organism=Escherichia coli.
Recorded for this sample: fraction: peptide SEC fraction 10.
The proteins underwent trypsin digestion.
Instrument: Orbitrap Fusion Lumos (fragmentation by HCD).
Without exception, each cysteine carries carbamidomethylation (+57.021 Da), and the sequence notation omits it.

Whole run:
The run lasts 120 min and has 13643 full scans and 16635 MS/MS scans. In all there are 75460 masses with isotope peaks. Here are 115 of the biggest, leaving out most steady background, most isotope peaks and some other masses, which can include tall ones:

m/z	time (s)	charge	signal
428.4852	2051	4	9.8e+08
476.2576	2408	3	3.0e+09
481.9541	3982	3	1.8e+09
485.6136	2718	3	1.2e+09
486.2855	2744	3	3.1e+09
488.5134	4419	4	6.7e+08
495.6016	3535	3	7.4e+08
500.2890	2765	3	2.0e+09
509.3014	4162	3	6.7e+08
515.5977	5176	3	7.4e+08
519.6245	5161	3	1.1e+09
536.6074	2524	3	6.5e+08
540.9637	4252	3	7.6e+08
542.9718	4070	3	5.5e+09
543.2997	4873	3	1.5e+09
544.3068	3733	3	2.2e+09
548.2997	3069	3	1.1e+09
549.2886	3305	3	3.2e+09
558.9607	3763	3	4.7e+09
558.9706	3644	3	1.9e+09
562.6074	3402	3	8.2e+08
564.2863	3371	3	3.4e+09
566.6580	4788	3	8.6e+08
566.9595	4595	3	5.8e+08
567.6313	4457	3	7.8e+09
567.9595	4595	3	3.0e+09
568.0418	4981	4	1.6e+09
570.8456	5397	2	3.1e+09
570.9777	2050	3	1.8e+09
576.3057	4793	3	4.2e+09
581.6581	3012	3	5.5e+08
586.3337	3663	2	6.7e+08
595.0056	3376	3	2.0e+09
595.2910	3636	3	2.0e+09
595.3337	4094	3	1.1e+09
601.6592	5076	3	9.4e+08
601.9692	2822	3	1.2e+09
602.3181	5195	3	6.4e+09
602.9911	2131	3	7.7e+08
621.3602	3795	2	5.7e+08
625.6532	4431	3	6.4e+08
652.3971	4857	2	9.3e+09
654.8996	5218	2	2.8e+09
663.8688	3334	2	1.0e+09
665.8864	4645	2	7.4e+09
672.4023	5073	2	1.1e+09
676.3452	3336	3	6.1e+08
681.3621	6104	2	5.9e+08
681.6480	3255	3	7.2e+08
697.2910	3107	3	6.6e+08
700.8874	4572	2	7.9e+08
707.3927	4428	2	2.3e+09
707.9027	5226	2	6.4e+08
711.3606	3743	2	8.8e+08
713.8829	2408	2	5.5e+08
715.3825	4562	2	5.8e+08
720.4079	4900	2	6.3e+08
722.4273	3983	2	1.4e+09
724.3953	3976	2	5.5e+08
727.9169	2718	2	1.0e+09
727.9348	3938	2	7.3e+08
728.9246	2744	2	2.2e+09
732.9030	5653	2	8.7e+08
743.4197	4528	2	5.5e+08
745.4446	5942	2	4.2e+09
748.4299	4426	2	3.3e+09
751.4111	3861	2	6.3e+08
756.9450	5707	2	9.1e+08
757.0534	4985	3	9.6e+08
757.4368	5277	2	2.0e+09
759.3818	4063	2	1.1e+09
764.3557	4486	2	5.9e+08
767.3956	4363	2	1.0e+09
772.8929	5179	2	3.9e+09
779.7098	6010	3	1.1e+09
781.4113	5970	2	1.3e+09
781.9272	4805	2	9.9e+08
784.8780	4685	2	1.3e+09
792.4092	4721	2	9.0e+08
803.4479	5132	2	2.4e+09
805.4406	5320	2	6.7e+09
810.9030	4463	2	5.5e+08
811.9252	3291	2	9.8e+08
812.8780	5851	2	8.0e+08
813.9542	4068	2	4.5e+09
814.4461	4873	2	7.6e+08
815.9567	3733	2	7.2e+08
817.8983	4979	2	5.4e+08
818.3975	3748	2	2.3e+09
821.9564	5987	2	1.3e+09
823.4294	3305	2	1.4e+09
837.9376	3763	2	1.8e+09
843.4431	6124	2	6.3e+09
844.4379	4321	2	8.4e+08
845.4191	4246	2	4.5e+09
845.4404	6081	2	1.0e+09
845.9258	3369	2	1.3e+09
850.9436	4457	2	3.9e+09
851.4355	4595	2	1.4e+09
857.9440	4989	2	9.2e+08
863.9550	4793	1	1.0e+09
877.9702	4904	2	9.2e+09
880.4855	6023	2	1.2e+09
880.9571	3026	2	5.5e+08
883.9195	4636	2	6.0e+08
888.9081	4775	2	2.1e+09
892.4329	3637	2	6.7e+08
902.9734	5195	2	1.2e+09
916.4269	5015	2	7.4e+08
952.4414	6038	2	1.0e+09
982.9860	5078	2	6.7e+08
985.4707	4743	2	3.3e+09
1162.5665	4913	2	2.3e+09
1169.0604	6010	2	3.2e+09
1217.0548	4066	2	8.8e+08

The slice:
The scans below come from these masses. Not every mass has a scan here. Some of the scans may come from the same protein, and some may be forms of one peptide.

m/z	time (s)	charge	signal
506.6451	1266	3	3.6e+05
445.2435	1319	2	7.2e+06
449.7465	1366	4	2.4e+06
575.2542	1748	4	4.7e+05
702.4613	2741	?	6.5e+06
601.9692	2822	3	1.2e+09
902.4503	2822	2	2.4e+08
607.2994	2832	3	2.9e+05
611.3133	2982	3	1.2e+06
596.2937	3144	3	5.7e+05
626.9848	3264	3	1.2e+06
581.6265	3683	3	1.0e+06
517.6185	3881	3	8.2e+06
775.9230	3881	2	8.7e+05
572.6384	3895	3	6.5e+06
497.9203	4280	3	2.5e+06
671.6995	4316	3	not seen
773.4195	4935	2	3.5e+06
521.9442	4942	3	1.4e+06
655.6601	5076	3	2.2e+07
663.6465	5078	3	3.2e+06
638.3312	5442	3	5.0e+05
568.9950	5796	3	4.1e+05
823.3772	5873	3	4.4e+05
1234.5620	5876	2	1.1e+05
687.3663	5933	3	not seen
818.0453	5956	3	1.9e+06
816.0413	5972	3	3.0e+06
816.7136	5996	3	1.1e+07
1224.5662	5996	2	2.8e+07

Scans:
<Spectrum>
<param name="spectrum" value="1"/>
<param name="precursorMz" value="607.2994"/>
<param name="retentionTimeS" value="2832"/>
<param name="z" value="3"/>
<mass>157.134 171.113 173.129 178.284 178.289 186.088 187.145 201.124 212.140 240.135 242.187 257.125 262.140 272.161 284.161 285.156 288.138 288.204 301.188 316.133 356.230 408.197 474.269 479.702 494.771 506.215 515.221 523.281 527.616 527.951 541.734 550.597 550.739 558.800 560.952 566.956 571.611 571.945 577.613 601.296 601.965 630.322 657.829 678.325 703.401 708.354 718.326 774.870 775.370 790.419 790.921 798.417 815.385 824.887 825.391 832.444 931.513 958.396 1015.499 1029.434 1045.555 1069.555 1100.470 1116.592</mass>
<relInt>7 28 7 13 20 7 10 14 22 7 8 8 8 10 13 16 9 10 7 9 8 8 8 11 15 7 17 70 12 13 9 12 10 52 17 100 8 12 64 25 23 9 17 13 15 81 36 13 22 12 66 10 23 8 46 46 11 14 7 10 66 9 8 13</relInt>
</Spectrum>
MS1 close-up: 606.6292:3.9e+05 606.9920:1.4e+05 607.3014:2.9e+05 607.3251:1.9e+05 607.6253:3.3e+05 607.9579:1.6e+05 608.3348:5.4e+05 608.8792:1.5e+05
Possible sequences: unidentified

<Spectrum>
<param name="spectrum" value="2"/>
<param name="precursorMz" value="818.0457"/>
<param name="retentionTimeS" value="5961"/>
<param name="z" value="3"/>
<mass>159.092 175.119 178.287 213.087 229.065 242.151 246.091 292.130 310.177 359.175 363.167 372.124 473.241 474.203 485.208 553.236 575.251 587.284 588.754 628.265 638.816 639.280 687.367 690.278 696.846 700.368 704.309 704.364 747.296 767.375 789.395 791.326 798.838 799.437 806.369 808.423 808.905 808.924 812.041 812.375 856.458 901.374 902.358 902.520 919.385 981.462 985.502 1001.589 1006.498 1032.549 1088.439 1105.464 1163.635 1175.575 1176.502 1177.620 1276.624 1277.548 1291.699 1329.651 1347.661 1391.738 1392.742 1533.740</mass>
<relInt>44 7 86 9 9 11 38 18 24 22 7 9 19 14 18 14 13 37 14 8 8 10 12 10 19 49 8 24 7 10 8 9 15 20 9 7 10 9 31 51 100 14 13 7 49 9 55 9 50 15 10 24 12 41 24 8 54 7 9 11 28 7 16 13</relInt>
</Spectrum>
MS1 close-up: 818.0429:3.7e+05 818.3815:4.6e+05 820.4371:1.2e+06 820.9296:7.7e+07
Possible sequences:
1. MNIDTDTQWATW[Trp->Kynurenin]EGVLNYYK (90%)
Marked peaks: y2 at 310.177 | y3 at 473.241 | y4 at 587.284 | y5 at 700.368 | y6 at 799.437 | y7 at 856.458 | y8 at 985.502 | y9 at 1175.575 | y10 at 1276.624 | y10(2+) at 638.816 | y11 at 1347.661 | y12 at 1533.740 | y12(2+) at 767.375 | b2 at 246.091 | b3 at 359.175 | b4 at 474.203 | b5 at 575.251 | b6 at 690.278 | b7 at 791.326 | b8 at 919.385 | b9 at 1105.464 | b10 at 1176.502 | b11 at 1277.548 | y11-H2O at 1329.651 | b2-NH3 at 229.065 | b8-H2O at 901.374 | b8-NH3 at 902.358 | b9-NH3 at 1088.439 | parent-H2O(3+) at 812.041 | parent-NH3(3+) at 812.375 | TW[Trp->Kynurenin] internal at 292.130 | ATW[Trp->Kynurenin] internal at 363.167 | immonium W at 159.092

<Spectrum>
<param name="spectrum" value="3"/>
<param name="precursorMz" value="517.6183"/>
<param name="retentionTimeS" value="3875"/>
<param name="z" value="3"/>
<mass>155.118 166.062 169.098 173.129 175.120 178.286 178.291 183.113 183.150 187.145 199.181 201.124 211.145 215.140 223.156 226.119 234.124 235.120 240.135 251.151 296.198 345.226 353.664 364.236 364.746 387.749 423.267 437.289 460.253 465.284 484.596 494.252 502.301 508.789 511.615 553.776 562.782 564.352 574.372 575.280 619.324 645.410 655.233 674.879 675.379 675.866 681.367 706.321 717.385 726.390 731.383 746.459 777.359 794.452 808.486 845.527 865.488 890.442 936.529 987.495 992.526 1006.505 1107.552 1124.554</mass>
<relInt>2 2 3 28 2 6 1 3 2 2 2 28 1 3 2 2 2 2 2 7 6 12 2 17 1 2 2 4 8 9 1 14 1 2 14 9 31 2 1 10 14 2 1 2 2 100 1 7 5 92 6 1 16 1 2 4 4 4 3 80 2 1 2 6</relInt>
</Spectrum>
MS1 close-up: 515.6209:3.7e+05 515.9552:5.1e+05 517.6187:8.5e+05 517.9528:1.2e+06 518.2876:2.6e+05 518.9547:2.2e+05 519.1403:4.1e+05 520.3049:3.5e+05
Possible sequences:
1. VTLIHPIAMDDGLR (99%)
Marked peaks: y1 at 175.120 | y3 at 345.226 | y4 at 460.253 | y5 at 575.280 | y6 at 706.321 | y6(2+) at 353.664 | y7 at 777.359 | y8 at 890.442 | y9 at 987.495 | y9(2+) at 494.252 | y10 at 1124.554 | y10(2+) at 562.782 | y11(2+) at 619.324 | y12(2+) at 675.866 | y13(2+) at 726.390 | y13(3+) at 484.596 | b2 at 201.124 | b5 at 564.352 | b7(2+) at 387.749 | b8 at 845.527 | b8(2+) at 423.267 | y10-H2O(2+) at 553.776 | y13-H2O(2+) at 717.385 | b2-H2O at 183.113 | b3-H2O at 296.198 | a2 at 173.129 | parent-H2O(3+) at 511.615 | PI-CO internal at 183.150 | TL-CO internal at 187.145 | PI internal at 211.145 | TL internal at 215.140 | IH-CO internal at 223.156 | HP internal at 235.120 | IH internal at 251.151 | LIH internal at 364.236 | TLIH internal at 465.284

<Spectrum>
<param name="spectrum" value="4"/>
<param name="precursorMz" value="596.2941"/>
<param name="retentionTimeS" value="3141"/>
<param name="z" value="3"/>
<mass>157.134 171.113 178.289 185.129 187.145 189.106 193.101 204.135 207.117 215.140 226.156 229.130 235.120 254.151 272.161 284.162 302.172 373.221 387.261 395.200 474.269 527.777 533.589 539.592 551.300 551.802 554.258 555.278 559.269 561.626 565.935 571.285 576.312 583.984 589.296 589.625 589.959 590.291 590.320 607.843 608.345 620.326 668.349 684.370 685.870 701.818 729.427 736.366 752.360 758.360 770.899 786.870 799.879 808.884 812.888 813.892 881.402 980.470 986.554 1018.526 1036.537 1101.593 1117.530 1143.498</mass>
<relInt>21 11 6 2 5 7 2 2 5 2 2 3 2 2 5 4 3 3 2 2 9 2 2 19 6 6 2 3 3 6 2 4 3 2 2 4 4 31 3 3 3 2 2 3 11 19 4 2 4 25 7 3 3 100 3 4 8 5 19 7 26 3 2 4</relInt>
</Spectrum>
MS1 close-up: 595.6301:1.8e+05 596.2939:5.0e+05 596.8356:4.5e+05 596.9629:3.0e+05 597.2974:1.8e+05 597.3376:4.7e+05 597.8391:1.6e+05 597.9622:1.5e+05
Possible sequences:
1. GITIN[Ammonia-loss]TSHVEYDTPTR (70%)
2. none of these (30%)
Marked peaks: y3 at 373.221 | y4 at 474.269 | y5 at 589.296 | y6 at 752.360 | y7 at 881.402 | y8 at 980.470 | y9 at 1117.530 | y9(2+) at 559.269 | y12(2+) at 701.818 | y13(2+) at 758.360 | y14(2+) at 808.884 | y14(3+) at 539.592 | b2 at 171.113 | b3 at 272.161 | y5-H2O at 571.285 | y14-H2O(2+) at 799.879 | b3-H2O at 254.151 | b8-H2O(2+) at 395.200 | parent-H2O(3+) at 590.291 | IT-CO internal at 187.145 | IT internal at 215.140

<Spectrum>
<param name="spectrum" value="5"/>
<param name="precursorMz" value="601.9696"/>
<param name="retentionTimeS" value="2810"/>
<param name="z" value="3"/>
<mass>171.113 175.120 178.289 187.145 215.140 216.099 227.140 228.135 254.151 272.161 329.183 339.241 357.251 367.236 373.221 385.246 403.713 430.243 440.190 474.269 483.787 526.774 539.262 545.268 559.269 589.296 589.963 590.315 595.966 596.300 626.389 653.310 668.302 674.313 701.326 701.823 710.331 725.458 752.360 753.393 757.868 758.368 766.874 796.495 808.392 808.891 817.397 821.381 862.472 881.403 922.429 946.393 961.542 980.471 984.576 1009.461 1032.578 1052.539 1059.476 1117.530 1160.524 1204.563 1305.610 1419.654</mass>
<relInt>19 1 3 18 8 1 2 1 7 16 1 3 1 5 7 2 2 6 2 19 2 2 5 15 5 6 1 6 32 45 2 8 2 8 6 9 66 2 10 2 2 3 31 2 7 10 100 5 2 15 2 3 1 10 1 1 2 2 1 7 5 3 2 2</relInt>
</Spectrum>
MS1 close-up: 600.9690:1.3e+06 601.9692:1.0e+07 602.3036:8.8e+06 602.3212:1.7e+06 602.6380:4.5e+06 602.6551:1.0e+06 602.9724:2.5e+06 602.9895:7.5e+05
Possible sequences:
1. GITINTSHVEYDTPTR (99%)
Marked peaks: y1 at 175.120 | y3 at 373.221 | y4 at 474.269 | y5 at 589.296 | y6 at 752.360 | y7 at 881.403 | y8 at 980.471 | y9 at 1117.530 | y9(2+) at 559.269 | y10 at 1204.563 | y11 at 1305.610 | y11(2+) at 653.310 | y12 at 1419.654 | y12(2+) at 710.331 | y13(2+) at 766.874 | y14(2+) at 817.397 | y14(3+) at 545.268 | b2 at 171.113 | b3 at 272.161 | b4 at 385.246 | b10 at 1052.539 | b10(2+) at 526.774 | y12-H2O(2+) at 701.326 | y12-NH3(2+) at 701.823 | y13-H2O(2+) at 757.868 | y14-H2O(2+) at 808.392 | y14-NH3(2+) at 808.891 | b3-H2O at 254.151 | b4-H2O at 367.236 | b8-H2O(2+) at 403.713 | a4 at 357.251 | parent-H2O(3+) at 595.966 | IT-CO internal at 187.145 | IT internal at 215.140 | NT internal at 216.099 | IN internal at 228.135 | TIN internal at 329.183 | NTSH internal at 440.190 | parent-H2O(3+) isotope at 596.300 | y13-H2O(2+) isotope at 758.368
Likely interfering peptide: LVKGEVVASTFDEPASR/3 at m/z 602.32, with y4 at 430.243 | b6 at 626.389 | y6 at 674.313 | b7 at 725.458 | b8 at 796.495 | y7 at 821.381 | y8 at 922.429 | b10 at 984.576 | y9 at 1009.461

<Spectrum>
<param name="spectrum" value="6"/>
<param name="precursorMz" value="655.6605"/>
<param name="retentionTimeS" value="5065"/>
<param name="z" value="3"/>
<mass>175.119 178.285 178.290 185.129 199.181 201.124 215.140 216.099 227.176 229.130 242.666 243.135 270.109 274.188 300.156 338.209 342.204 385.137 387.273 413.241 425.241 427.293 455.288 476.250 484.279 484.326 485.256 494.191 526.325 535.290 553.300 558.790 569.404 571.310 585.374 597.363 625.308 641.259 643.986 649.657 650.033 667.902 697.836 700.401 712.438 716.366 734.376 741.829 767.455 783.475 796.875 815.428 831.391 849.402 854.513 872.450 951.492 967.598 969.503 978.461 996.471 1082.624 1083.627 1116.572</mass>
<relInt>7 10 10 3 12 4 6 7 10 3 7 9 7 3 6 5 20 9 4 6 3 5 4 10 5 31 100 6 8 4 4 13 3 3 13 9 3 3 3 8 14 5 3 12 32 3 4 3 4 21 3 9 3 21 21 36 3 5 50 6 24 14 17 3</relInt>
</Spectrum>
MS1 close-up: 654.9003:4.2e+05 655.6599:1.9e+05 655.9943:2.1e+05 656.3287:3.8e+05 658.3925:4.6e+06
Possible sequences:
1. ELLSQYDFPGDDTPIVR (99%)
Marked peaks: y1 at 175.119 | y2 at 274.188 | y3 at 387.273 | y4 at 484.326 | y4(2+) at 242.666 | y5 at 585.374 | y6 at 700.401 | y7 at 815.428 | y8 at 872.450 | y9 at 969.503 | y9(2+) at 485.256 | y10 at 1116.572 | y10(2+) at 558.790 | y12(2+) at 697.836 | b2 at 243.135 | b5 at 571.310 | b6 at 734.376 | b7 at 849.402 | b8 at 996.471 | y9-H2O at 951.492 | y9-H2O(2+) at 476.250 | y14-NH3(2+) at 796.875 | b3-H2O at 338.209 | b4-H2O at 425.241 | b5-H2O at 553.300 | b6-H2O at 716.366 | b7-H2O at 831.391 | b8-H2O at 978.461 | a2 at 215.140 | parent-H2O(3+) at 649.657 | LL-CO internal at 199.181 | LS internal at 201.124 | SQ internal at 216.099 | LL internal at 227.176 | PGD internal at 270.109 | PGDD internal at 385.137 | SQYD internal at 494.191

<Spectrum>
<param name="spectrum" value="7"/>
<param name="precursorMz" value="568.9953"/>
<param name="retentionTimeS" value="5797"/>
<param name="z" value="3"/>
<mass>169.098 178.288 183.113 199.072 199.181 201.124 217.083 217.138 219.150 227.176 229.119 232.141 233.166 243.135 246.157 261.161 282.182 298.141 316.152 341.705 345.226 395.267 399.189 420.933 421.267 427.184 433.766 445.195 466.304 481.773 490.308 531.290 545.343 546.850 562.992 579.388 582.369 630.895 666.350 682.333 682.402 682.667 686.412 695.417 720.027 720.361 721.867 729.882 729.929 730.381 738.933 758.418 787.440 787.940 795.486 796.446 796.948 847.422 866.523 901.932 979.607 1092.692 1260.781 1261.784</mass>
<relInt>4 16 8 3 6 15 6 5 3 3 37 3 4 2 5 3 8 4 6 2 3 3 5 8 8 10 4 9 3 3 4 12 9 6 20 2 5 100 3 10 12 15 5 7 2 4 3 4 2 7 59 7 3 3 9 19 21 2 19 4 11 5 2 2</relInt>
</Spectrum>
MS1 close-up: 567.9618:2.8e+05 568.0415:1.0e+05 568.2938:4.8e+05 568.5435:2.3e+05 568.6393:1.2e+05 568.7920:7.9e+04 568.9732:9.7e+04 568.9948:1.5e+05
Possible sequences:
1. LDSEPALIALHSLLGR (99%)
Marked peaks: y2 at 232.141 | y3 at 345.226 | y5 at 545.343 | y6 at 682.402 | y6(2+) at 341.705 | y7 at 795.486 | y8 at 866.523 | y8(2+) at 433.766 | y9 at 979.607 | y9(2+) at 490.308 | y10 at 1092.692 | y10(2+) at 546.850 | y11(2+) at 582.369 | y12 at 1260.781 | y12(2+) at 630.895 | y13(2+) at 695.417 | y14(2+) at 738.933 | y15(2+) at 796.446 | b2 at 229.119 | b3 at 316.152 | b4 at 445.195 | y13-H2O(2+) at 686.412 | y14-H2O(2+) at 729.929 | y15-H2O(2+) at 787.440 | y15-NH3(2+) at 787.940 | b3-H2O at 298.141 | b4-H2O at 427.184 | a2 at 201.124 | parent-H2O(3+) at 562.992 | PA internal at 169.098 | SE-H2O internal at 199.072 | LI-CO internal at 199.181 | SE internal at 217.083 | LI internal at 227.176 | PAL internal at 282.182 | PALI internal at 395.267 | PALIA internal at 466.304 | PALIAL internal at 579.388 | y15(2+) isotope at 796.948 | y12 isotope at 1261.784

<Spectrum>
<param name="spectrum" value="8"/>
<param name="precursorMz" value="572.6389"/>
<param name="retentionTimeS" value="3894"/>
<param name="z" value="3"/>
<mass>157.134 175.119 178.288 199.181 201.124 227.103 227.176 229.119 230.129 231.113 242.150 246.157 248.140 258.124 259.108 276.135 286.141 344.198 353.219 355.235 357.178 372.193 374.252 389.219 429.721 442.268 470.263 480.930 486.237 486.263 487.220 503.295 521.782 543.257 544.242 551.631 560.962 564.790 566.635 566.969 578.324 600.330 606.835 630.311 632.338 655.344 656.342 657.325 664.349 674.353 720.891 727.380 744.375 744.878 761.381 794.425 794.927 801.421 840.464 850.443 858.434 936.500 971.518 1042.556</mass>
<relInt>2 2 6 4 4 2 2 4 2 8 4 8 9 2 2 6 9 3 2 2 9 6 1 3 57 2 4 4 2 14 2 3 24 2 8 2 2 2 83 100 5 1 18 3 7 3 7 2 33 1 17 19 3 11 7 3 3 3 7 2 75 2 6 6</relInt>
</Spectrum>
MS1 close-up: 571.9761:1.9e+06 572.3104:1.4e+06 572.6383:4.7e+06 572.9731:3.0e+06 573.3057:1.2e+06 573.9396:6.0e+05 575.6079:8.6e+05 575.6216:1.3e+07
Possible sequences:
1. QFIDGLALPEEEKAR (99%)
Marked peaks: y1 at 175.119 | y2 at 246.157 | y3 at 374.252 | y4 at 503.295 | y5 at 632.338 | y6 at 761.381 | y7 at 858.434 | y7(2+) at 429.721 | y8 at 971.518 | y8(2+) at 486.263 | y9 at 1042.556 | y9(2+) at 521.782 | y10(2+) at 578.324 | y11(2+) at 606.835 | y12(2+) at 664.349 | y13(2+) at 720.891 | y13(3+) at 480.930 | y14(2+) at 794.425 | b2 at 276.135 | b3 at 389.219 | b6 at 674.353 | y12-H2O(2+) at 655.344 | b2-H2O at 258.124 | b2-NH3 at 259.108 | b3-NH3 at 372.193 | b4-H2O at 486.237 | b4-NH3 at 487.220 | b5-H2O at 543.257 | b5-NH3 at 544.242 | b6-H2O at 656.342 | b6-NH3 at 657.325 | b7-H2O at 727.380 | b8-H2O at 840.464 | a2 at 248.140 | parent-H2O(3+) at 566.635 | ID-CO internal at 201.124 | PE internal at 227.103 | ID internal at 229.119 | GLA internal at 242.150 | IDG internal at 286.141 | GLAL internal at 355.235 | DGLA internal at 357.178 | parent-H2O(3+) isotope at 566.969 | y14(2+) isotope at 794.927

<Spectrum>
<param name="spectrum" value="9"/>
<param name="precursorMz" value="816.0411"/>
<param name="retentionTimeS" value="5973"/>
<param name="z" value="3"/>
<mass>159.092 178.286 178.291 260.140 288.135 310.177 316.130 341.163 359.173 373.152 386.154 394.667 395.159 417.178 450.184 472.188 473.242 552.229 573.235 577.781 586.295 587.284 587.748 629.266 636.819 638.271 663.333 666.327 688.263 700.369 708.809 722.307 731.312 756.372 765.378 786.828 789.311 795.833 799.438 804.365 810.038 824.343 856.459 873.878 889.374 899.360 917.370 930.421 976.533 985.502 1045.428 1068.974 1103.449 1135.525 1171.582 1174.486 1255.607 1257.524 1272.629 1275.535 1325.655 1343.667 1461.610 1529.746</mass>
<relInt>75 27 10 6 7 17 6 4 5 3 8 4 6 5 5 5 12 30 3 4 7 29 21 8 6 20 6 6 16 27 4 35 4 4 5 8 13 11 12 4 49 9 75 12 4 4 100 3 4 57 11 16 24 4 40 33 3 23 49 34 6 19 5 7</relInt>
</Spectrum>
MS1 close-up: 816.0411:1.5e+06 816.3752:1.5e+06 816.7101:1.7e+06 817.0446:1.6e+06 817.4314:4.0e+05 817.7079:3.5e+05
Relative to scan 2, the neutral mass is about 6.01 Da lighter. Shared peaks include that scan's y2, y3, y4, y5, y6, y7 and y8.
Possible sequences:
1. M[Oxidation]NID[Dehydrated]TDTQWATWEGVLNYYK (55%)
2. M[Oxidation]NIDT[Dehydrated]DTQWATWEGVLNYYK (15%)
3. M[Oxidation]NIDTD[Dehydrated]TQWATWEGVLNYYK (10%)
4. M[Oxidation]NIDTDT[Dehydrated]QWATWEGVLNYYK (5%)
5. none of these (15%)
Marked peaks under the best match: y2 at 310.177 | y3 at 473.242 | y4 at 587.284 | y5 at 700.369 | y6 at 799.438 | y7 at 856.459 | y8 at 985.502 | y9 at 1171.582 | y9(2+) at 586.295 | y10 at 1272.629 | y10(2+) at 636.819 | y11 at 1343.667 | y12 at 1529.746 | y12(2+) at 765.378 | b4 at 472.188 | b5 at 573.235 | b6 at 688.263 | b7 at 789.311 | b8 at 917.370 | b9 at 1103.449 | b10 at 1174.486 | b11 at 1275.535 | b12 at 1461.610 | y9-NH3(2+) at 577.781 | y10-NH3 at 1255.607 | y11-H2O at 1325.655 | y11-H2O(2+) at 663.333 | y12-H2O(2+) at 756.372 | b8-H2O at 899.360 | b11-H2O at 1257.524 | a8 at 889.374 | parent-H2O(3+) at 810.038 | TW-CO internal at 260.140 | TW internal at 288.135 | WE internal at 316.130 | WAT-H2O internal at 341.163 | WAT internal at 359.173 | WEG internal at 373.152 | TWE internal at 417.178 | immonium W at 159.092

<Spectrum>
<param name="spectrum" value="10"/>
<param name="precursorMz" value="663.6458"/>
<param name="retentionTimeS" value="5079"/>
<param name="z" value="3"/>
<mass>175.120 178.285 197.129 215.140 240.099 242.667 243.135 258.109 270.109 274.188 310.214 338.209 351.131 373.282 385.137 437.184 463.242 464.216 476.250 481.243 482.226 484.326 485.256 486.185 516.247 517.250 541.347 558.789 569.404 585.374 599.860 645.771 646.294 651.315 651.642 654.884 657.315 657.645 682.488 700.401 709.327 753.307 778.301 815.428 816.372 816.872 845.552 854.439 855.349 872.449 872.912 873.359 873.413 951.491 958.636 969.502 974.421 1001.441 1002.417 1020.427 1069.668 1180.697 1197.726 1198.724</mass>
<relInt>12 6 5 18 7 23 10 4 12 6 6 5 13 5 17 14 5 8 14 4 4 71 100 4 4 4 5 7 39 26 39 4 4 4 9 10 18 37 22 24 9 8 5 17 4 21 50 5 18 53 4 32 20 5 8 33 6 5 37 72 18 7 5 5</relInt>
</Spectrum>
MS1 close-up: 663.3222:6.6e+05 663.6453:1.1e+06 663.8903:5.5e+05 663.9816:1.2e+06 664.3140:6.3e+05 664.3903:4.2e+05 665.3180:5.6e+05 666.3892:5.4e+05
Relative to scan 6, this peptide measures about 23.96 Da heavier. Shared peaks include that scan's y4(2+), y5, y6, y7, y8, y9, y9(2+) and y10(2+). Moved by the same mass: scan 6's b7 to 873.359, b8 to 1020.427.
Possible sequences:
1. ELLSQYDFPGDDTPIVR, carrying an aluminium ion in place of three protons (+23.958 Da) at an undetermined site (90%)
Marked peaks: y1 at 175.120 | y2 at 274.188 | y4 at 484.326 | y4(2+) at 242.667 | y5 at 585.374 | y6 at 700.401 | y7 at 815.428 | y8 at 872.449 | y9 at 969.502 | y9(2+) at 485.256 | y10(2+) at 558.789 | b2 at 243.135 | b7 at 873.359 | b8 at 1020.427 | y8-H2O at 854.439 | y9-H2O at 951.491 | y9-H2O(2+) at 476.250 | b3-H2O at 338.209 | b7-H2O at 855.349 | b8-H2O at 1002.417 | a2 at 215.140 | parent-H2O(3+) at 657.645 | PGD internal at 270.109 | PIV internal at 310.214 | PGDD internal at 385.137 | PGDDT internal at 486.185

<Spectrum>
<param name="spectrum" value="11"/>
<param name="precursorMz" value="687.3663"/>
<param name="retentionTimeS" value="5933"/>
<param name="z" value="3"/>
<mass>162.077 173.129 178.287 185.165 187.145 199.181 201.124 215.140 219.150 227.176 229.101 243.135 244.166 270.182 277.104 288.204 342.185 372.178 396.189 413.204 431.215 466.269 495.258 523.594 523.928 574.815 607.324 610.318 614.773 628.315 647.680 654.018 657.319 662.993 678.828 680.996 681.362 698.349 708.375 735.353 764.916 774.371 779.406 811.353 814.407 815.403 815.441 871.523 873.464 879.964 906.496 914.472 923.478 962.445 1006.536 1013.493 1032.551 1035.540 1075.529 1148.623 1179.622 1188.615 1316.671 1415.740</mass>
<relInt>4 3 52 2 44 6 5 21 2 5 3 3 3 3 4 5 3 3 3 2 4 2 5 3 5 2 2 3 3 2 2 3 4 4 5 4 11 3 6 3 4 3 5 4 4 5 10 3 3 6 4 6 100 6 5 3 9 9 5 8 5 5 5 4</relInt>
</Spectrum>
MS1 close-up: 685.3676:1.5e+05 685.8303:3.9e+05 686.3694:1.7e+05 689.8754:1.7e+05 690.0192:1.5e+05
Possible sequences:
1. TLSETIVQLIEDAENKEK (99%)
Marked peaks: y8 at 962.445 | y9 at 1075.529 | y10 at 1188.615 | y11 at 1316.671 | y12 at 1415.740 | y12(2+) at 708.375 | y13(2+) at 764.916 | y14(2+) at 815.441 | y15(2+) at 879.964 | y16(2+) at 923.478 | b2 at 215.140 | b4 at 431.215 | y16-H2O(2+) at 914.472 | b4-H2O at 413.204 | a2 at 187.145 | parent-H2O(3+) at 681.362 | LS-CO internal at 173.129 | LI-CO internal at 199.181 | LS internal at 201.124 | LI internal at 227.176 | IE internal at 243.135

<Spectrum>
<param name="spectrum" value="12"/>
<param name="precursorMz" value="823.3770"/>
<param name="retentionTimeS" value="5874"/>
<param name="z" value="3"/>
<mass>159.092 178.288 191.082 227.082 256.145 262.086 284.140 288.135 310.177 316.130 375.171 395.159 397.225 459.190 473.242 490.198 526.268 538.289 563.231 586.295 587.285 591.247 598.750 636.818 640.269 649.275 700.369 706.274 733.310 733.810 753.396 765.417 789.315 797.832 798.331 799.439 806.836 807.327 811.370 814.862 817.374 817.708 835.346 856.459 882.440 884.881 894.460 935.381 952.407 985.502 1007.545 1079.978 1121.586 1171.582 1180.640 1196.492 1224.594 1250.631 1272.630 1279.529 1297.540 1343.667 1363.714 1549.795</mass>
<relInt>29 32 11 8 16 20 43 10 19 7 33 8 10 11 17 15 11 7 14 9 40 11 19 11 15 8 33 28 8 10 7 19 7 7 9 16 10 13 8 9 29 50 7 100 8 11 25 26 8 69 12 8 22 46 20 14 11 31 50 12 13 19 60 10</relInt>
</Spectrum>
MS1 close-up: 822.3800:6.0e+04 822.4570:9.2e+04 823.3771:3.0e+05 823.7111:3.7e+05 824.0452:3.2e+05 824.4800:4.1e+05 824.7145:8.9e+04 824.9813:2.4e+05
Relative to scan 2, the neutral mass is about 15.99 Da heavier. The peaks in common include that scan's y2, y3, y4, y5, y6, y7 and y8. Moved by the same mass: scan 2's b2 to 262.086, b3 to 375.171, b4 to 490.198, b5 to 591.247, b6 to 706.274.
Possible sequences:
1. M[Oxidation]NIDTDTQW[Trp->Kynurenin]ATWEGVLNYYK (90%)
Marked peaks: y2 at 310.177 | y3 at 473.242 | y4 at 587.285 | y5 at 700.369 | y6 at 799.439 | y7 at 856.459 | y8 at 985.502 | y9 at 1171.582 | y9(2+) at 586.295 | y10 at 1272.630 | y10(2+) at 636.818 | y11 at 1343.667 | b2 at 262.086 | b3 at 375.171 | b4 at 490.198 | b5 at 591.247 | b6 at 706.274 | b7 at 807.327 | b8 at 935.381 | b10 at 1196.492 | b11 at 1297.540 | b7-H2O at 789.315 | b11-H2O at 1279.529 | parent-H2O(3+) at 817.374 | parent-NH3(3+) at 817.708 | TW internal at 288.135 | WE internal at 316.130 | immonium W at 159.092

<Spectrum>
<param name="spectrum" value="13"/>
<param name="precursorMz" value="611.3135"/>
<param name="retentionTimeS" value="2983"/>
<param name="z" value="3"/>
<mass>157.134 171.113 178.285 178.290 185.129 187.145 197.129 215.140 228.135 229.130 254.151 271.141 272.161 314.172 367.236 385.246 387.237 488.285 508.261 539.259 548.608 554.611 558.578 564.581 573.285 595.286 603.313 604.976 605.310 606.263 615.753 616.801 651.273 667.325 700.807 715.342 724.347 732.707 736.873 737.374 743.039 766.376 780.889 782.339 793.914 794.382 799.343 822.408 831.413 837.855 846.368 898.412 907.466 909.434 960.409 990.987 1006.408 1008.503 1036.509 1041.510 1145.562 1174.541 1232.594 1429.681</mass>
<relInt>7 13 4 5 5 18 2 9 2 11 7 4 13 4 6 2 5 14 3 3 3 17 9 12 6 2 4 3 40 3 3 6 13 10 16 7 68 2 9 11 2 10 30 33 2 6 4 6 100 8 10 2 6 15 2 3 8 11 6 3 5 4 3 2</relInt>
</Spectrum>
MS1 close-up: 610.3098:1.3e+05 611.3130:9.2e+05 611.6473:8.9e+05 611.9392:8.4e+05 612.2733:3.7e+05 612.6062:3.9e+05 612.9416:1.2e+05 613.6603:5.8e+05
Compared with scan 5, this peptide measures about 28.03 Da heavier. The peaks in common include scan 5's b2, b3 and b4. Moved by the same mass, divided by the ion's charge: scan 5's y7 to 909.434, y8 to 1008.503, y9 to 1145.562, y9(2+) to 573.285, y10 to 1232.594.
Possible sequences:
1. GITINTSHVE[Methyl]YDTPTR[Methyl] (90%)
Marked peaks: y3 at 387.237 | y4 at 488.285 | y5 at 603.313 | y6 at 766.376 | y7 at 909.434 | y8 at 1008.503 | y9 at 1145.562 | y9(2+) at 573.285 | y10 at 1232.594 | y10(2+) at 616.801 | y11(2+) at 667.325 | y12(2+) at 724.347 | y13(2+) at 780.889 | y14(2+) at 831.413 | y14(3+) at 554.611 | b2 at 171.113 | b3 at 272.161 | b4 at 385.246 | b15(2+) at 822.408 | y12-H2O at 1429.681 | y12-H2O(2+) at 715.342 | b3-H2O at 254.151 | b4-H2O at 367.236 | parent-H2O(3+) at 605.310 | IT-CO internal at 187.145 | IT-H2O internal at 197.129 | IT internal at 215.140 | IN internal at 228.135

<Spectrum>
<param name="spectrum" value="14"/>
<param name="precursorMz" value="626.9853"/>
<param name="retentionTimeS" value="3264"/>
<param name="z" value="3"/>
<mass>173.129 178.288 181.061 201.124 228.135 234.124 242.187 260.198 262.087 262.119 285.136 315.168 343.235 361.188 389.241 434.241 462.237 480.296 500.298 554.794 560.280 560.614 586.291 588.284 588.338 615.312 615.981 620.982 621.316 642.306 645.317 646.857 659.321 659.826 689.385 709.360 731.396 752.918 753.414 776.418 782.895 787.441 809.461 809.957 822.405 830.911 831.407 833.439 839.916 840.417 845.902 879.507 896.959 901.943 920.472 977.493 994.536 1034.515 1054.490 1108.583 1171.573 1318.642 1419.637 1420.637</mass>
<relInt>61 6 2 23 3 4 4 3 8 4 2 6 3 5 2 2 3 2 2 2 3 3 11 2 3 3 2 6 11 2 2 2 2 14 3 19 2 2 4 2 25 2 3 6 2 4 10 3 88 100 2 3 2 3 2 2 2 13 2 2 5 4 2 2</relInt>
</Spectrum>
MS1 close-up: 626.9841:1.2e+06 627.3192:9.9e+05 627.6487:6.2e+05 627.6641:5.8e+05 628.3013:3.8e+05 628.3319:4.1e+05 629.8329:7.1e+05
Possible sequences:
1. SLNFVFHGGSGSTAQEIK (99%)
Marked peaks: y2 at 260.198 | y3 at 389.241 | y5 at 588.338 | y6 at 689.385 | y7 at 776.418 | y8 at 833.439 | y9 at 920.472 | y10 at 977.493 | y11 at 1034.515 | y12 at 1171.573 | y12(2+) at 586.291 | y13 at 1318.642 | y13(2+) at 659.826 | y14(2+) at 709.360 | y15(2+) at 782.895 | y16(2+) at 839.916 | y16(3+) at 560.280 | b2 at 201.124 | b3 at 315.168 | b4 at 462.237 | y2-H2O at 242.187 | y16-H2O(2+) at 830.911 | y16-NH3(2+) at 831.407 | a2 at 173.129 | a4 at 434.241 | parent-H2O(3+) at 620.982 | parent-NH3(3+) at 621.316 | LN internal at 228.135 | NF-CO internal at 234.124 | NF internal at 262.119 | FH internal at 285.136 | NFV internal at 361.188 | y16(3+) isotope at 560.614 | y16(2+) isotope at 840.417

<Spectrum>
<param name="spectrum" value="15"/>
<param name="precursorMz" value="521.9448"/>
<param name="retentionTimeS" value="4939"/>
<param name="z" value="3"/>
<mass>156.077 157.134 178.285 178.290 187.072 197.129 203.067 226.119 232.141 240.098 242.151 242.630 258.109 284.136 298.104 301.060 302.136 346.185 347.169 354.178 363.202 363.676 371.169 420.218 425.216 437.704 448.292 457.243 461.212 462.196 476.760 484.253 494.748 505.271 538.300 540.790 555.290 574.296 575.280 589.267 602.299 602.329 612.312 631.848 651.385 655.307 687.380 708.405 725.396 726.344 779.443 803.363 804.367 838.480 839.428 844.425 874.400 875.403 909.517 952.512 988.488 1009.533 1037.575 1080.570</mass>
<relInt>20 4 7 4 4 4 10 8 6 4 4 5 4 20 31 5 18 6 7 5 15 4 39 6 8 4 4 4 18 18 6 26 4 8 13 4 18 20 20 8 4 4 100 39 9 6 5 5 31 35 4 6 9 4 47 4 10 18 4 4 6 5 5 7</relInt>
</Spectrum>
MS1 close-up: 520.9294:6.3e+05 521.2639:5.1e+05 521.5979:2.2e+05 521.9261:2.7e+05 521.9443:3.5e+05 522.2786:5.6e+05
Possible sequences:
1. SDVPQGAAILGAISGAH (99%)
Marked peaks: y1 at 156.077 | y3 at 284.136 | y4 at 371.169 | y5 at 484.253 | y5(2+) at 242.630 | y6 at 555.290 | y7 at 612.312 | y8 at 725.396 | y8(2+) at 363.202 | y9 at 838.480 | y10 at 909.517 | y12 at 1037.575 | y14(2+) at 631.848 | b2 at 203.067 | b3 at 302.136 | b7 at 655.307 | b8 at 726.344 | b9 at 839.428 | b10 at 952.512 | b11 at 1009.533 | b12 at 1080.570 | VP internal at 197.129 | PQ internal at 226.119 | LGA internal at 242.151 | PQGA internal at 354.178 | PQGAA internal at 425.216 | PQGAAI internal at 538.300

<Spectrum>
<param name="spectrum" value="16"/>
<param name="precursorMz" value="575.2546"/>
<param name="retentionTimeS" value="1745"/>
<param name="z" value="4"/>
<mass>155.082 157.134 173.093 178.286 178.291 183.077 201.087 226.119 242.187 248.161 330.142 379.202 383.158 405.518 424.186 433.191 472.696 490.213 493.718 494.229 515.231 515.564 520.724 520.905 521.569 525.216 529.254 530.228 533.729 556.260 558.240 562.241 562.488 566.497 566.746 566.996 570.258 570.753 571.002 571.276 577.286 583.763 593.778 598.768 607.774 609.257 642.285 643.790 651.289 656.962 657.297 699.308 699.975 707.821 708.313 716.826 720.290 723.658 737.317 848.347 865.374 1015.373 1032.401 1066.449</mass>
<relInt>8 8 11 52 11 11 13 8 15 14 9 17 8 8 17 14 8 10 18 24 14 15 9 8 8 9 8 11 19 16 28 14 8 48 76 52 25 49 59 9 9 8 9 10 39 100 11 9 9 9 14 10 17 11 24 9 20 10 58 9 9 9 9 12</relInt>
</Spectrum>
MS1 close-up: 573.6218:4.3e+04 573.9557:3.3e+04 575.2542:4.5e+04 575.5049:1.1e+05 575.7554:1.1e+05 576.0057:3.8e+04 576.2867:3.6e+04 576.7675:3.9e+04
Possible sequences: not identified

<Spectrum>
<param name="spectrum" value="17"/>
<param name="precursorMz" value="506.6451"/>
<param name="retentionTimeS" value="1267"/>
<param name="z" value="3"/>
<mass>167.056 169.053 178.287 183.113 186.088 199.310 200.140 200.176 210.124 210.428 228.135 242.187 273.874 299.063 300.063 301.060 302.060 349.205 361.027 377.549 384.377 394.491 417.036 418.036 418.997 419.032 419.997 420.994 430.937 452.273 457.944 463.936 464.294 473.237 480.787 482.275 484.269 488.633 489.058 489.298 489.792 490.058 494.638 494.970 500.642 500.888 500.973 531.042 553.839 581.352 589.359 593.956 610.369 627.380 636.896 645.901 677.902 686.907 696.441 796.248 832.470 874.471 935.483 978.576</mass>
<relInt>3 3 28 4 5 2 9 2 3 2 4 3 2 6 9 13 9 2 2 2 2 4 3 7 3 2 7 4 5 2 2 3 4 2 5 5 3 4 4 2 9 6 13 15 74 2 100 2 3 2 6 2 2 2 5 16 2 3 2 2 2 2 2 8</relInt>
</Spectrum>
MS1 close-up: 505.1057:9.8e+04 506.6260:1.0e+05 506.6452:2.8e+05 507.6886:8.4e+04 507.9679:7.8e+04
Possible sequences:
1. QVLAKPGTIKPHTK (80%)
2. none of these (20%)
Marked peaks: y4 at 482.275 | y5 at 610.369 | y9 at 978.576 | y9(2+) at 489.792 | y10(2+) at 553.839 | y11(2+) at 589.359 | y12(2+) at 645.901 | y12(3+) at 430.937 | b2 at 228.135 | y9-H2O(2+) at 480.787 | y12-H2O(2+) at 636.896 | b2-H2O at 210.124 | b12-NH3(2+) at 627.380 | b13-NH3(2+) at 677.902 | a2 at 200.140 | parent-H2O(3+) at 500.642 | parent-NH3(3+) at 500.973 | IK internal at 242.187

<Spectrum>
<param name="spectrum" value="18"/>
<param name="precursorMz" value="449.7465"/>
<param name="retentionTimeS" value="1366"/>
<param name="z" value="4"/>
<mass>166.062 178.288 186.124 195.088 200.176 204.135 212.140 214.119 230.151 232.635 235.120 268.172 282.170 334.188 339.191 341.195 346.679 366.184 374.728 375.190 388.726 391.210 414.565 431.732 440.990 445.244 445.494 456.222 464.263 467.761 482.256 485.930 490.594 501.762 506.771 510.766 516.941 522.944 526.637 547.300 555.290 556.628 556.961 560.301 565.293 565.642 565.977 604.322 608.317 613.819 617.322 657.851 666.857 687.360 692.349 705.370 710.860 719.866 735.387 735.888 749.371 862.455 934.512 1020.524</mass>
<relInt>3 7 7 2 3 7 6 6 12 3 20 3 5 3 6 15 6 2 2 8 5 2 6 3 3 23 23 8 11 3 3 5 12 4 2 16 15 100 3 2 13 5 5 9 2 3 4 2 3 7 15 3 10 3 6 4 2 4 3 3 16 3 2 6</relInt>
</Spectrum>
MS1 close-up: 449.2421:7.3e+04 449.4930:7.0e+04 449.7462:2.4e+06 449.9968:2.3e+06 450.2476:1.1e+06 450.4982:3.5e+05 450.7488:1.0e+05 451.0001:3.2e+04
Possible sequences:
1. TKPHVNVGTIGHVDHGK (99%)
Marked peaks: y2 at 204.135 | y3 at 341.195 | y4 at 456.222 | y5 at 555.290 | y6 at 692.349 | y6(2+) at 346.679 | y7 at 749.371 | y7(2+) at 375.190 | y8 at 862.455 | y8(2+) at 431.732 | y9(2+) at 482.256 | y10 at 1020.524 | y10(2+) at 510.766 | y11(2+) at 560.301 | y12(2+) at 617.322 | y13(2+) at 666.857 | y14(2+) at 735.387 | y14(3+) at 490.594 | y15(3+) at 522.944 | y16(3+) at 565.642 | b2 at 230.151 | b4 at 464.263 | b4(2+) at 232.635 | b5(2+) at 282.170 | b6(2+) at 339.191 | b7(2+) at 388.726 | b9 at 934.512 | b9(2+) at 467.761 | b12(3+) at 414.565 | b14(3+) at 485.930 | y2-H2O at 186.124 | y7-H2O(2+) at 366.184 | y10-H2O(2+) at 501.762 | y12-H2O(2+) at 608.317 | y13-H2O(2+) at 657.851 | b2-H2O at 212.140 | parent-H2O(4+) at 445.244 | parent-NH3(4+) at 445.494 | GH internal at 195.088 | VN internal at 214.119 | PH internal at 235.120 | PHV internal at 334.188 | PHVNV internal at 547.300 | PHVNVG internal at 604.322 | y16(3+) isotope at 565.977 | y14(2+) isotope at 735.888

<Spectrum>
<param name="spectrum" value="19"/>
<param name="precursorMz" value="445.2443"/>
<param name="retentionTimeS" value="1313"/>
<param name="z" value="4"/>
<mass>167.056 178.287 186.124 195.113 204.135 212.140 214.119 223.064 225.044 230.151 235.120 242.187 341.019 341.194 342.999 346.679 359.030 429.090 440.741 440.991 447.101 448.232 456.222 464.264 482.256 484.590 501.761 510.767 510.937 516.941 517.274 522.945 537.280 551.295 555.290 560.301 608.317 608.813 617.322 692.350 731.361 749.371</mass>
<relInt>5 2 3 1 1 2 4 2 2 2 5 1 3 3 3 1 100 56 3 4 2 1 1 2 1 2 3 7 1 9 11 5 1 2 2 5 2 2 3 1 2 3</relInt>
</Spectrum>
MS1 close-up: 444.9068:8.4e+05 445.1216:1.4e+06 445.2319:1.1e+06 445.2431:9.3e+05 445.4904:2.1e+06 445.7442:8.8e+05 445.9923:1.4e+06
Possible sequences: no reliable match

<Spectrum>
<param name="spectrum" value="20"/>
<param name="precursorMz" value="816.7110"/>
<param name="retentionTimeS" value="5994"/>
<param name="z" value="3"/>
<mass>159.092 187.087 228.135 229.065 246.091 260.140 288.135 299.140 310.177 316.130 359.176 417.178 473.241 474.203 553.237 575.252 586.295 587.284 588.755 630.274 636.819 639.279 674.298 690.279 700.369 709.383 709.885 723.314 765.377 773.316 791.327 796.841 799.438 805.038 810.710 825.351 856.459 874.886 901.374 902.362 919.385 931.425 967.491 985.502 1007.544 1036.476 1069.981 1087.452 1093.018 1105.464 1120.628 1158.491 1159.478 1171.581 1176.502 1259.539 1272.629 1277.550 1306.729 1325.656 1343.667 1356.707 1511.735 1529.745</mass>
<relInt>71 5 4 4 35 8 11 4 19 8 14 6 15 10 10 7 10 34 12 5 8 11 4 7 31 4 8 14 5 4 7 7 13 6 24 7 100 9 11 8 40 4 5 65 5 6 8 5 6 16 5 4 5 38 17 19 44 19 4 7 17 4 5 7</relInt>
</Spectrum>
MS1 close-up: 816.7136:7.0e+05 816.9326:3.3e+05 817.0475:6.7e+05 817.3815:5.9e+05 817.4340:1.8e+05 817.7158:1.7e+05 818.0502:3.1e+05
Relative to scan 2, this peptide measures about 4.00 Da lighter. Recurring here: scan 2's b11, y2, y3, y4, y5, y6, y7 and y8. Moved by the same mass, divided by the ion's charge: scan 2's y9 to 1171.581, y10 to 1272.629, y10(2+) to 636.819, y11 to 1343.667, y12 to 1529.745.
Possible sequences:
1. MNIDTDTQWATWEGVLNYYK (99%)
Marked peaks: y2 at 310.177 | y3 at 473.241 | y4 at 587.284 | y5 at 700.369 | y6 at 799.438 | y7 at 856.459 | y8 at 985.502 | y9 at 1171.581 | y9(2+) at 586.295 | y10 at 1272.629 | y10(2+) at 636.819 | y11 at 1343.667 | y12 at 1529.745 | y12(2+) at 765.377 | b2 at 246.091 | b3 at 359.176 | b4 at 474.203 | b5 at 575.252 | b6 at 690.279 | b7 at 791.327 | b8 at 919.385 | b9 at 1105.464 | b10 at 1176.502 | b11 at 1277.550 | y8-H2O at 967.491 | y11-H2O at 1325.656 | y12-H2O at 1511.735 | y17-H2O(2+) at 1036.476 | y18-H2O(2+) at 1093.018 | b2-NH3 at 229.065 | b7-H2O at 773.316 | b8-H2O at 901.374 | b8-NH3 at 902.362 | b9-H2O at 1087.452 | b10-H2O at 1158.491 | b10-NH3 at 1159.478 | b11-H2O at 1259.539 | parent-H2O(3+) at 810.710 | NI internal at 228.135 | TW-CO internal at 260.140 | TW internal at 288.135 | WE internal at 316.130 | TWE internal at 417.178 | immonium W at 159.092

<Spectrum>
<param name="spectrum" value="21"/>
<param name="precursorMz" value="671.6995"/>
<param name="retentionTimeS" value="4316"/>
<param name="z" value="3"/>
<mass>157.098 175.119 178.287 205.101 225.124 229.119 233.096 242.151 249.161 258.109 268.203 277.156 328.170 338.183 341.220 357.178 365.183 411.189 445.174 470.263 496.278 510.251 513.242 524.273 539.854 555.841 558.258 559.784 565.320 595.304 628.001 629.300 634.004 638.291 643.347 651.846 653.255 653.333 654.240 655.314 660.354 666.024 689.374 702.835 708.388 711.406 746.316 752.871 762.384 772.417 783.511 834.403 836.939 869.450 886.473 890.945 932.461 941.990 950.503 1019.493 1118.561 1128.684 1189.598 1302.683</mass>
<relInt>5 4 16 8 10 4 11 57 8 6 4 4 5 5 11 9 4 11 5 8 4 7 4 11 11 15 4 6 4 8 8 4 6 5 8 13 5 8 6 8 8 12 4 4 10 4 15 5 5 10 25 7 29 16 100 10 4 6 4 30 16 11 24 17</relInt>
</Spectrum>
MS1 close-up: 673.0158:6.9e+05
Possible sequences:
1. LQVEQIIAVSNETHIYR (99%)
Marked peaks: y1 at 175.119 | y2 at 338.183 | y5 at 689.374 | y7 at 932.461 | y8 at 1019.493 | y8(2+) at 510.251 | y9 at 1118.561 | y9(2+) at 559.784 | y10 at 1189.598 | y10(2+) at 595.304 | y11 at 1302.683 | y11(2+) at 651.846 | y12(2+) at 708.388 | y13(2+) at 772.417 | y14(2+) at 836.939 | y15(2+) at 886.473 | y16(2+) at 950.503 | y16(3+) at 634.004 | b2 at 242.151 | b3 at 341.220 | b4 at 470.263 | b6 at 711.406 | y16-NH3(2+) at 941.990 | b2-NH3 at 225.124 | parent-NH3(3+) at 666.024 | VE internal at 229.119 | IY-CO internal at 249.161 | EQ internal at 258.109 | IY internal at 277.156 | QVE internal at 357.178

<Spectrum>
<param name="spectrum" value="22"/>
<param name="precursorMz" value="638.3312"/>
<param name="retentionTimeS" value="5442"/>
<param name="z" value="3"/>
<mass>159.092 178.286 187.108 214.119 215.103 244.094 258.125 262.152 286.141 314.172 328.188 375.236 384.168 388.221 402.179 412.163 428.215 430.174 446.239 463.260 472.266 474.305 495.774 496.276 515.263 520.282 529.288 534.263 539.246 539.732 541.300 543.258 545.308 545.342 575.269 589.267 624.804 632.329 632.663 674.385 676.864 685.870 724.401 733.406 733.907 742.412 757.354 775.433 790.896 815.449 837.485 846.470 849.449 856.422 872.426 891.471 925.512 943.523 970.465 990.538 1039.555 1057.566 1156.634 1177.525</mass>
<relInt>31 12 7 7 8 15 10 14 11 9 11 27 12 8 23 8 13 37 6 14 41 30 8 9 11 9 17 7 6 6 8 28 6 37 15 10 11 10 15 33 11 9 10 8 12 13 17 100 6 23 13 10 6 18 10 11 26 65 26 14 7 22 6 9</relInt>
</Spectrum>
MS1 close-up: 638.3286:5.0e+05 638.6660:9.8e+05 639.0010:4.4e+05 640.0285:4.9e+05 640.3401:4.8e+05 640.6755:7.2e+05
Possible sequences:
1. GDAWIDVVNPATEAVISR (99%)
Marked peaks: y2 at 262.152 | y3 at 375.236 | y4 at 474.305 | y5 at 545.342 | y6 at 674.385 | y7 at 775.433 | y7(2+) at 388.221 | y8 at 846.470 | y9 at 943.523 | y9(2+) at 472.266 | y10 at 1057.566 | y10(2+) at 529.288 | y11 at 1156.634 | y13(2+) at 685.870 | y14(2+) at 742.412 | b3 at 244.094 | b4 at 430.174 | b5 at 543.258 | b7 at 757.354 | b8 at 856.422 | b9 at 970.465 | y9-H2O at 925.512 | y9-H2O(2+) at 463.260 | y10-H2O at 1039.555 | y10-H2O(2+) at 520.282 | y13-H2O(2+) at 676.864 | y14-H2O(2+) at 733.406 | b4-H2O at 412.163 | a4 at 402.179 | a5 at 515.263 | parent-H2O(3+) at 632.329 | parent-NH3(3+) at 632.663 | DV-CO internal at 187.108 | VN internal at 214.119 | DV internal at 215.103 | AW internal at 258.125 | DVV internal at 314.172 | IDV internal at 328.188 | DVVN internal at 428.215 | immonium W at 159.092 | y14-H2O(2+) isotope at 733.907

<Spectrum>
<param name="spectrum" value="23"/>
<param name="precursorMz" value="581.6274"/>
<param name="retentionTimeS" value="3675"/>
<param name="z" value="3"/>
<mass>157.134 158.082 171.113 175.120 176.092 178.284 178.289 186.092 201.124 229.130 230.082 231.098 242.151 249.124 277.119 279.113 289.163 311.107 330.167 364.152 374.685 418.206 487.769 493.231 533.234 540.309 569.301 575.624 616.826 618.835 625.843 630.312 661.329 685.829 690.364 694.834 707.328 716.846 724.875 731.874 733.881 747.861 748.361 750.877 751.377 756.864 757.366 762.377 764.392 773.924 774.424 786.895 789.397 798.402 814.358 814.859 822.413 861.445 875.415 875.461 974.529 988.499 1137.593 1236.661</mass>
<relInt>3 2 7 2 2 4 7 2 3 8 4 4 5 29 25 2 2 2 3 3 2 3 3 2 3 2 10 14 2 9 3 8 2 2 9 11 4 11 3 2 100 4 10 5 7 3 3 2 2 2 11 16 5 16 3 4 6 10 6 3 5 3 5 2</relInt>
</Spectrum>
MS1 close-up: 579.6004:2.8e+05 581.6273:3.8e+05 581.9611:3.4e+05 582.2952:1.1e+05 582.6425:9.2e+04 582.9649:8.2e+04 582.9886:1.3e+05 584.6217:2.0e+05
Possible sequences:
1. FESE[Methyl]VYILSKDEGGR (90%)
Marked peaks: y1 at 175.120 | y3 at 289.163 | y4 at 418.206 | y5 at 533.234 | y6 at 661.329 | y7 at 748.361 | y7(2+) at 374.685 | y8 at 861.445 | y9 at 974.529 | y9(2+) at 487.769 | y10 at 1137.593 | y10(2+) at 569.301 | y11 at 1236.661 | y11(2+) at 618.835 | y12(2+) at 690.364 | y13(2+) at 733.881 | y14(2+) at 798.402 | b2 at 277.119 | b3 at 364.152 | y13-H2O(2+) at 724.875 | y14-H2O(2+) at 789.397 | b13-NH3(2+) at 747.861 | a2 at 249.124 | parent-H2O(3+) at 575.624 | LS internal at 201.124 | SE[Methyl] internal at 231.098 | SE[Methyl]V internal at 330.167 | SE[Methyl]VY internal at 493.231

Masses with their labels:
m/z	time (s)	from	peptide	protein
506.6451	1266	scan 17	QVLAKPGTIKPHTK (uncertain)	tufA, if the peptide is right
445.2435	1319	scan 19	unknown	-
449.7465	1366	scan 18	TKPHVNVGTIGHVDHGK	tufA
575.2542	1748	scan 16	unknown	-
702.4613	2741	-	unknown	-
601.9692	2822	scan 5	GITINTSHVEYDTPTR	tufA
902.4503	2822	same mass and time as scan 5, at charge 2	GITINTSHVEYDTPTR	tufA
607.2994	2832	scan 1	unknown	-
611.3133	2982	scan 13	GITINTSHVE[Methyl]YDTPTR[Methyl]	tufA
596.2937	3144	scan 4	GITIN[Ammonia-loss]TSHVEYDTPTR (uncertain)	tufA, if the peptide is right
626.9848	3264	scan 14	SLNFVFHGGSGSTAQEIK	fbaA
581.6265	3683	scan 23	FESE[Methyl]VYILSKDEGGR	tufA
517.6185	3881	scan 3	VTLIHPIAMDDGLR	tufA
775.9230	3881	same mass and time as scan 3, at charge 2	VTLIHPIAMDDGLR	tufA
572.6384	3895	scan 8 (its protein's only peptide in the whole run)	QFIDGLALPEEEKAR	purB (rests on one peptide)
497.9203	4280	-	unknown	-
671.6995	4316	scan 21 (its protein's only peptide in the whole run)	LQVEQIIAVSNETHIYR	ybjX (rests on one peptide)
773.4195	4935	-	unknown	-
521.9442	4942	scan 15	SDVPQGAAILGAISGAH	fbaA
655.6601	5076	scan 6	ELLSQYDFPGDDTPIVR	tufA
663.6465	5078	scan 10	ELLSQYDFPGDDTPIVR with an aluminium ion in place of three protons (+23.958 Da); the site is not settled	tufA
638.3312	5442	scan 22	GDAWIDVVNPATEAVISR	aldA
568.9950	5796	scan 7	LDSEPALIALHSLLGR	rlmL
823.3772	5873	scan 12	M[Oxidation]NIDTDTQW[Trp->Kynurenin]ATWEGVLNYYK	fbaA
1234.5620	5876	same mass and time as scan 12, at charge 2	M[Oxidation]NIDTDTQW[Trp->Kynurenin]ATWEGVLNYYK	fbaA
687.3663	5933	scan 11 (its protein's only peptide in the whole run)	TLSETIVQLIEDAENKEK	matP (rests on one peptide)
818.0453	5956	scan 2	MNIDTDTQWATW[Trp->Kynurenin]EGVLNYYK	fbaA
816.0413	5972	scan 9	M[Oxidation]NID[Dehydrated]TDTQWATWEGVLNYYK (site uncertain)	fbaA
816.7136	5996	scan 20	MNIDTDTQWATWEGVLNYYK	fbaA
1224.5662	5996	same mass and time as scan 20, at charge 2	MNIDTDTQWATWEGVLNYYK	fbaA

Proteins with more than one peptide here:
- Scans 2, 9, 12, 14, 15 and 20: 3 peptides of Fructose-bisphosphate aldolase class 2 (fbaA, P0AB72). These scans cover residues 76-92, 259-276 and 286-305 of its 359 residues.
- Scans 3, 5, 6, 10, 13, 18 and 23: 5 peptides of Elongation factor Tu (tufA, P0A6N3). These scans cover residues 9-25, 60-75, 156-172, 305-319 and 361-374 of its 394 residues. Scans 4 and 17 may belong here too.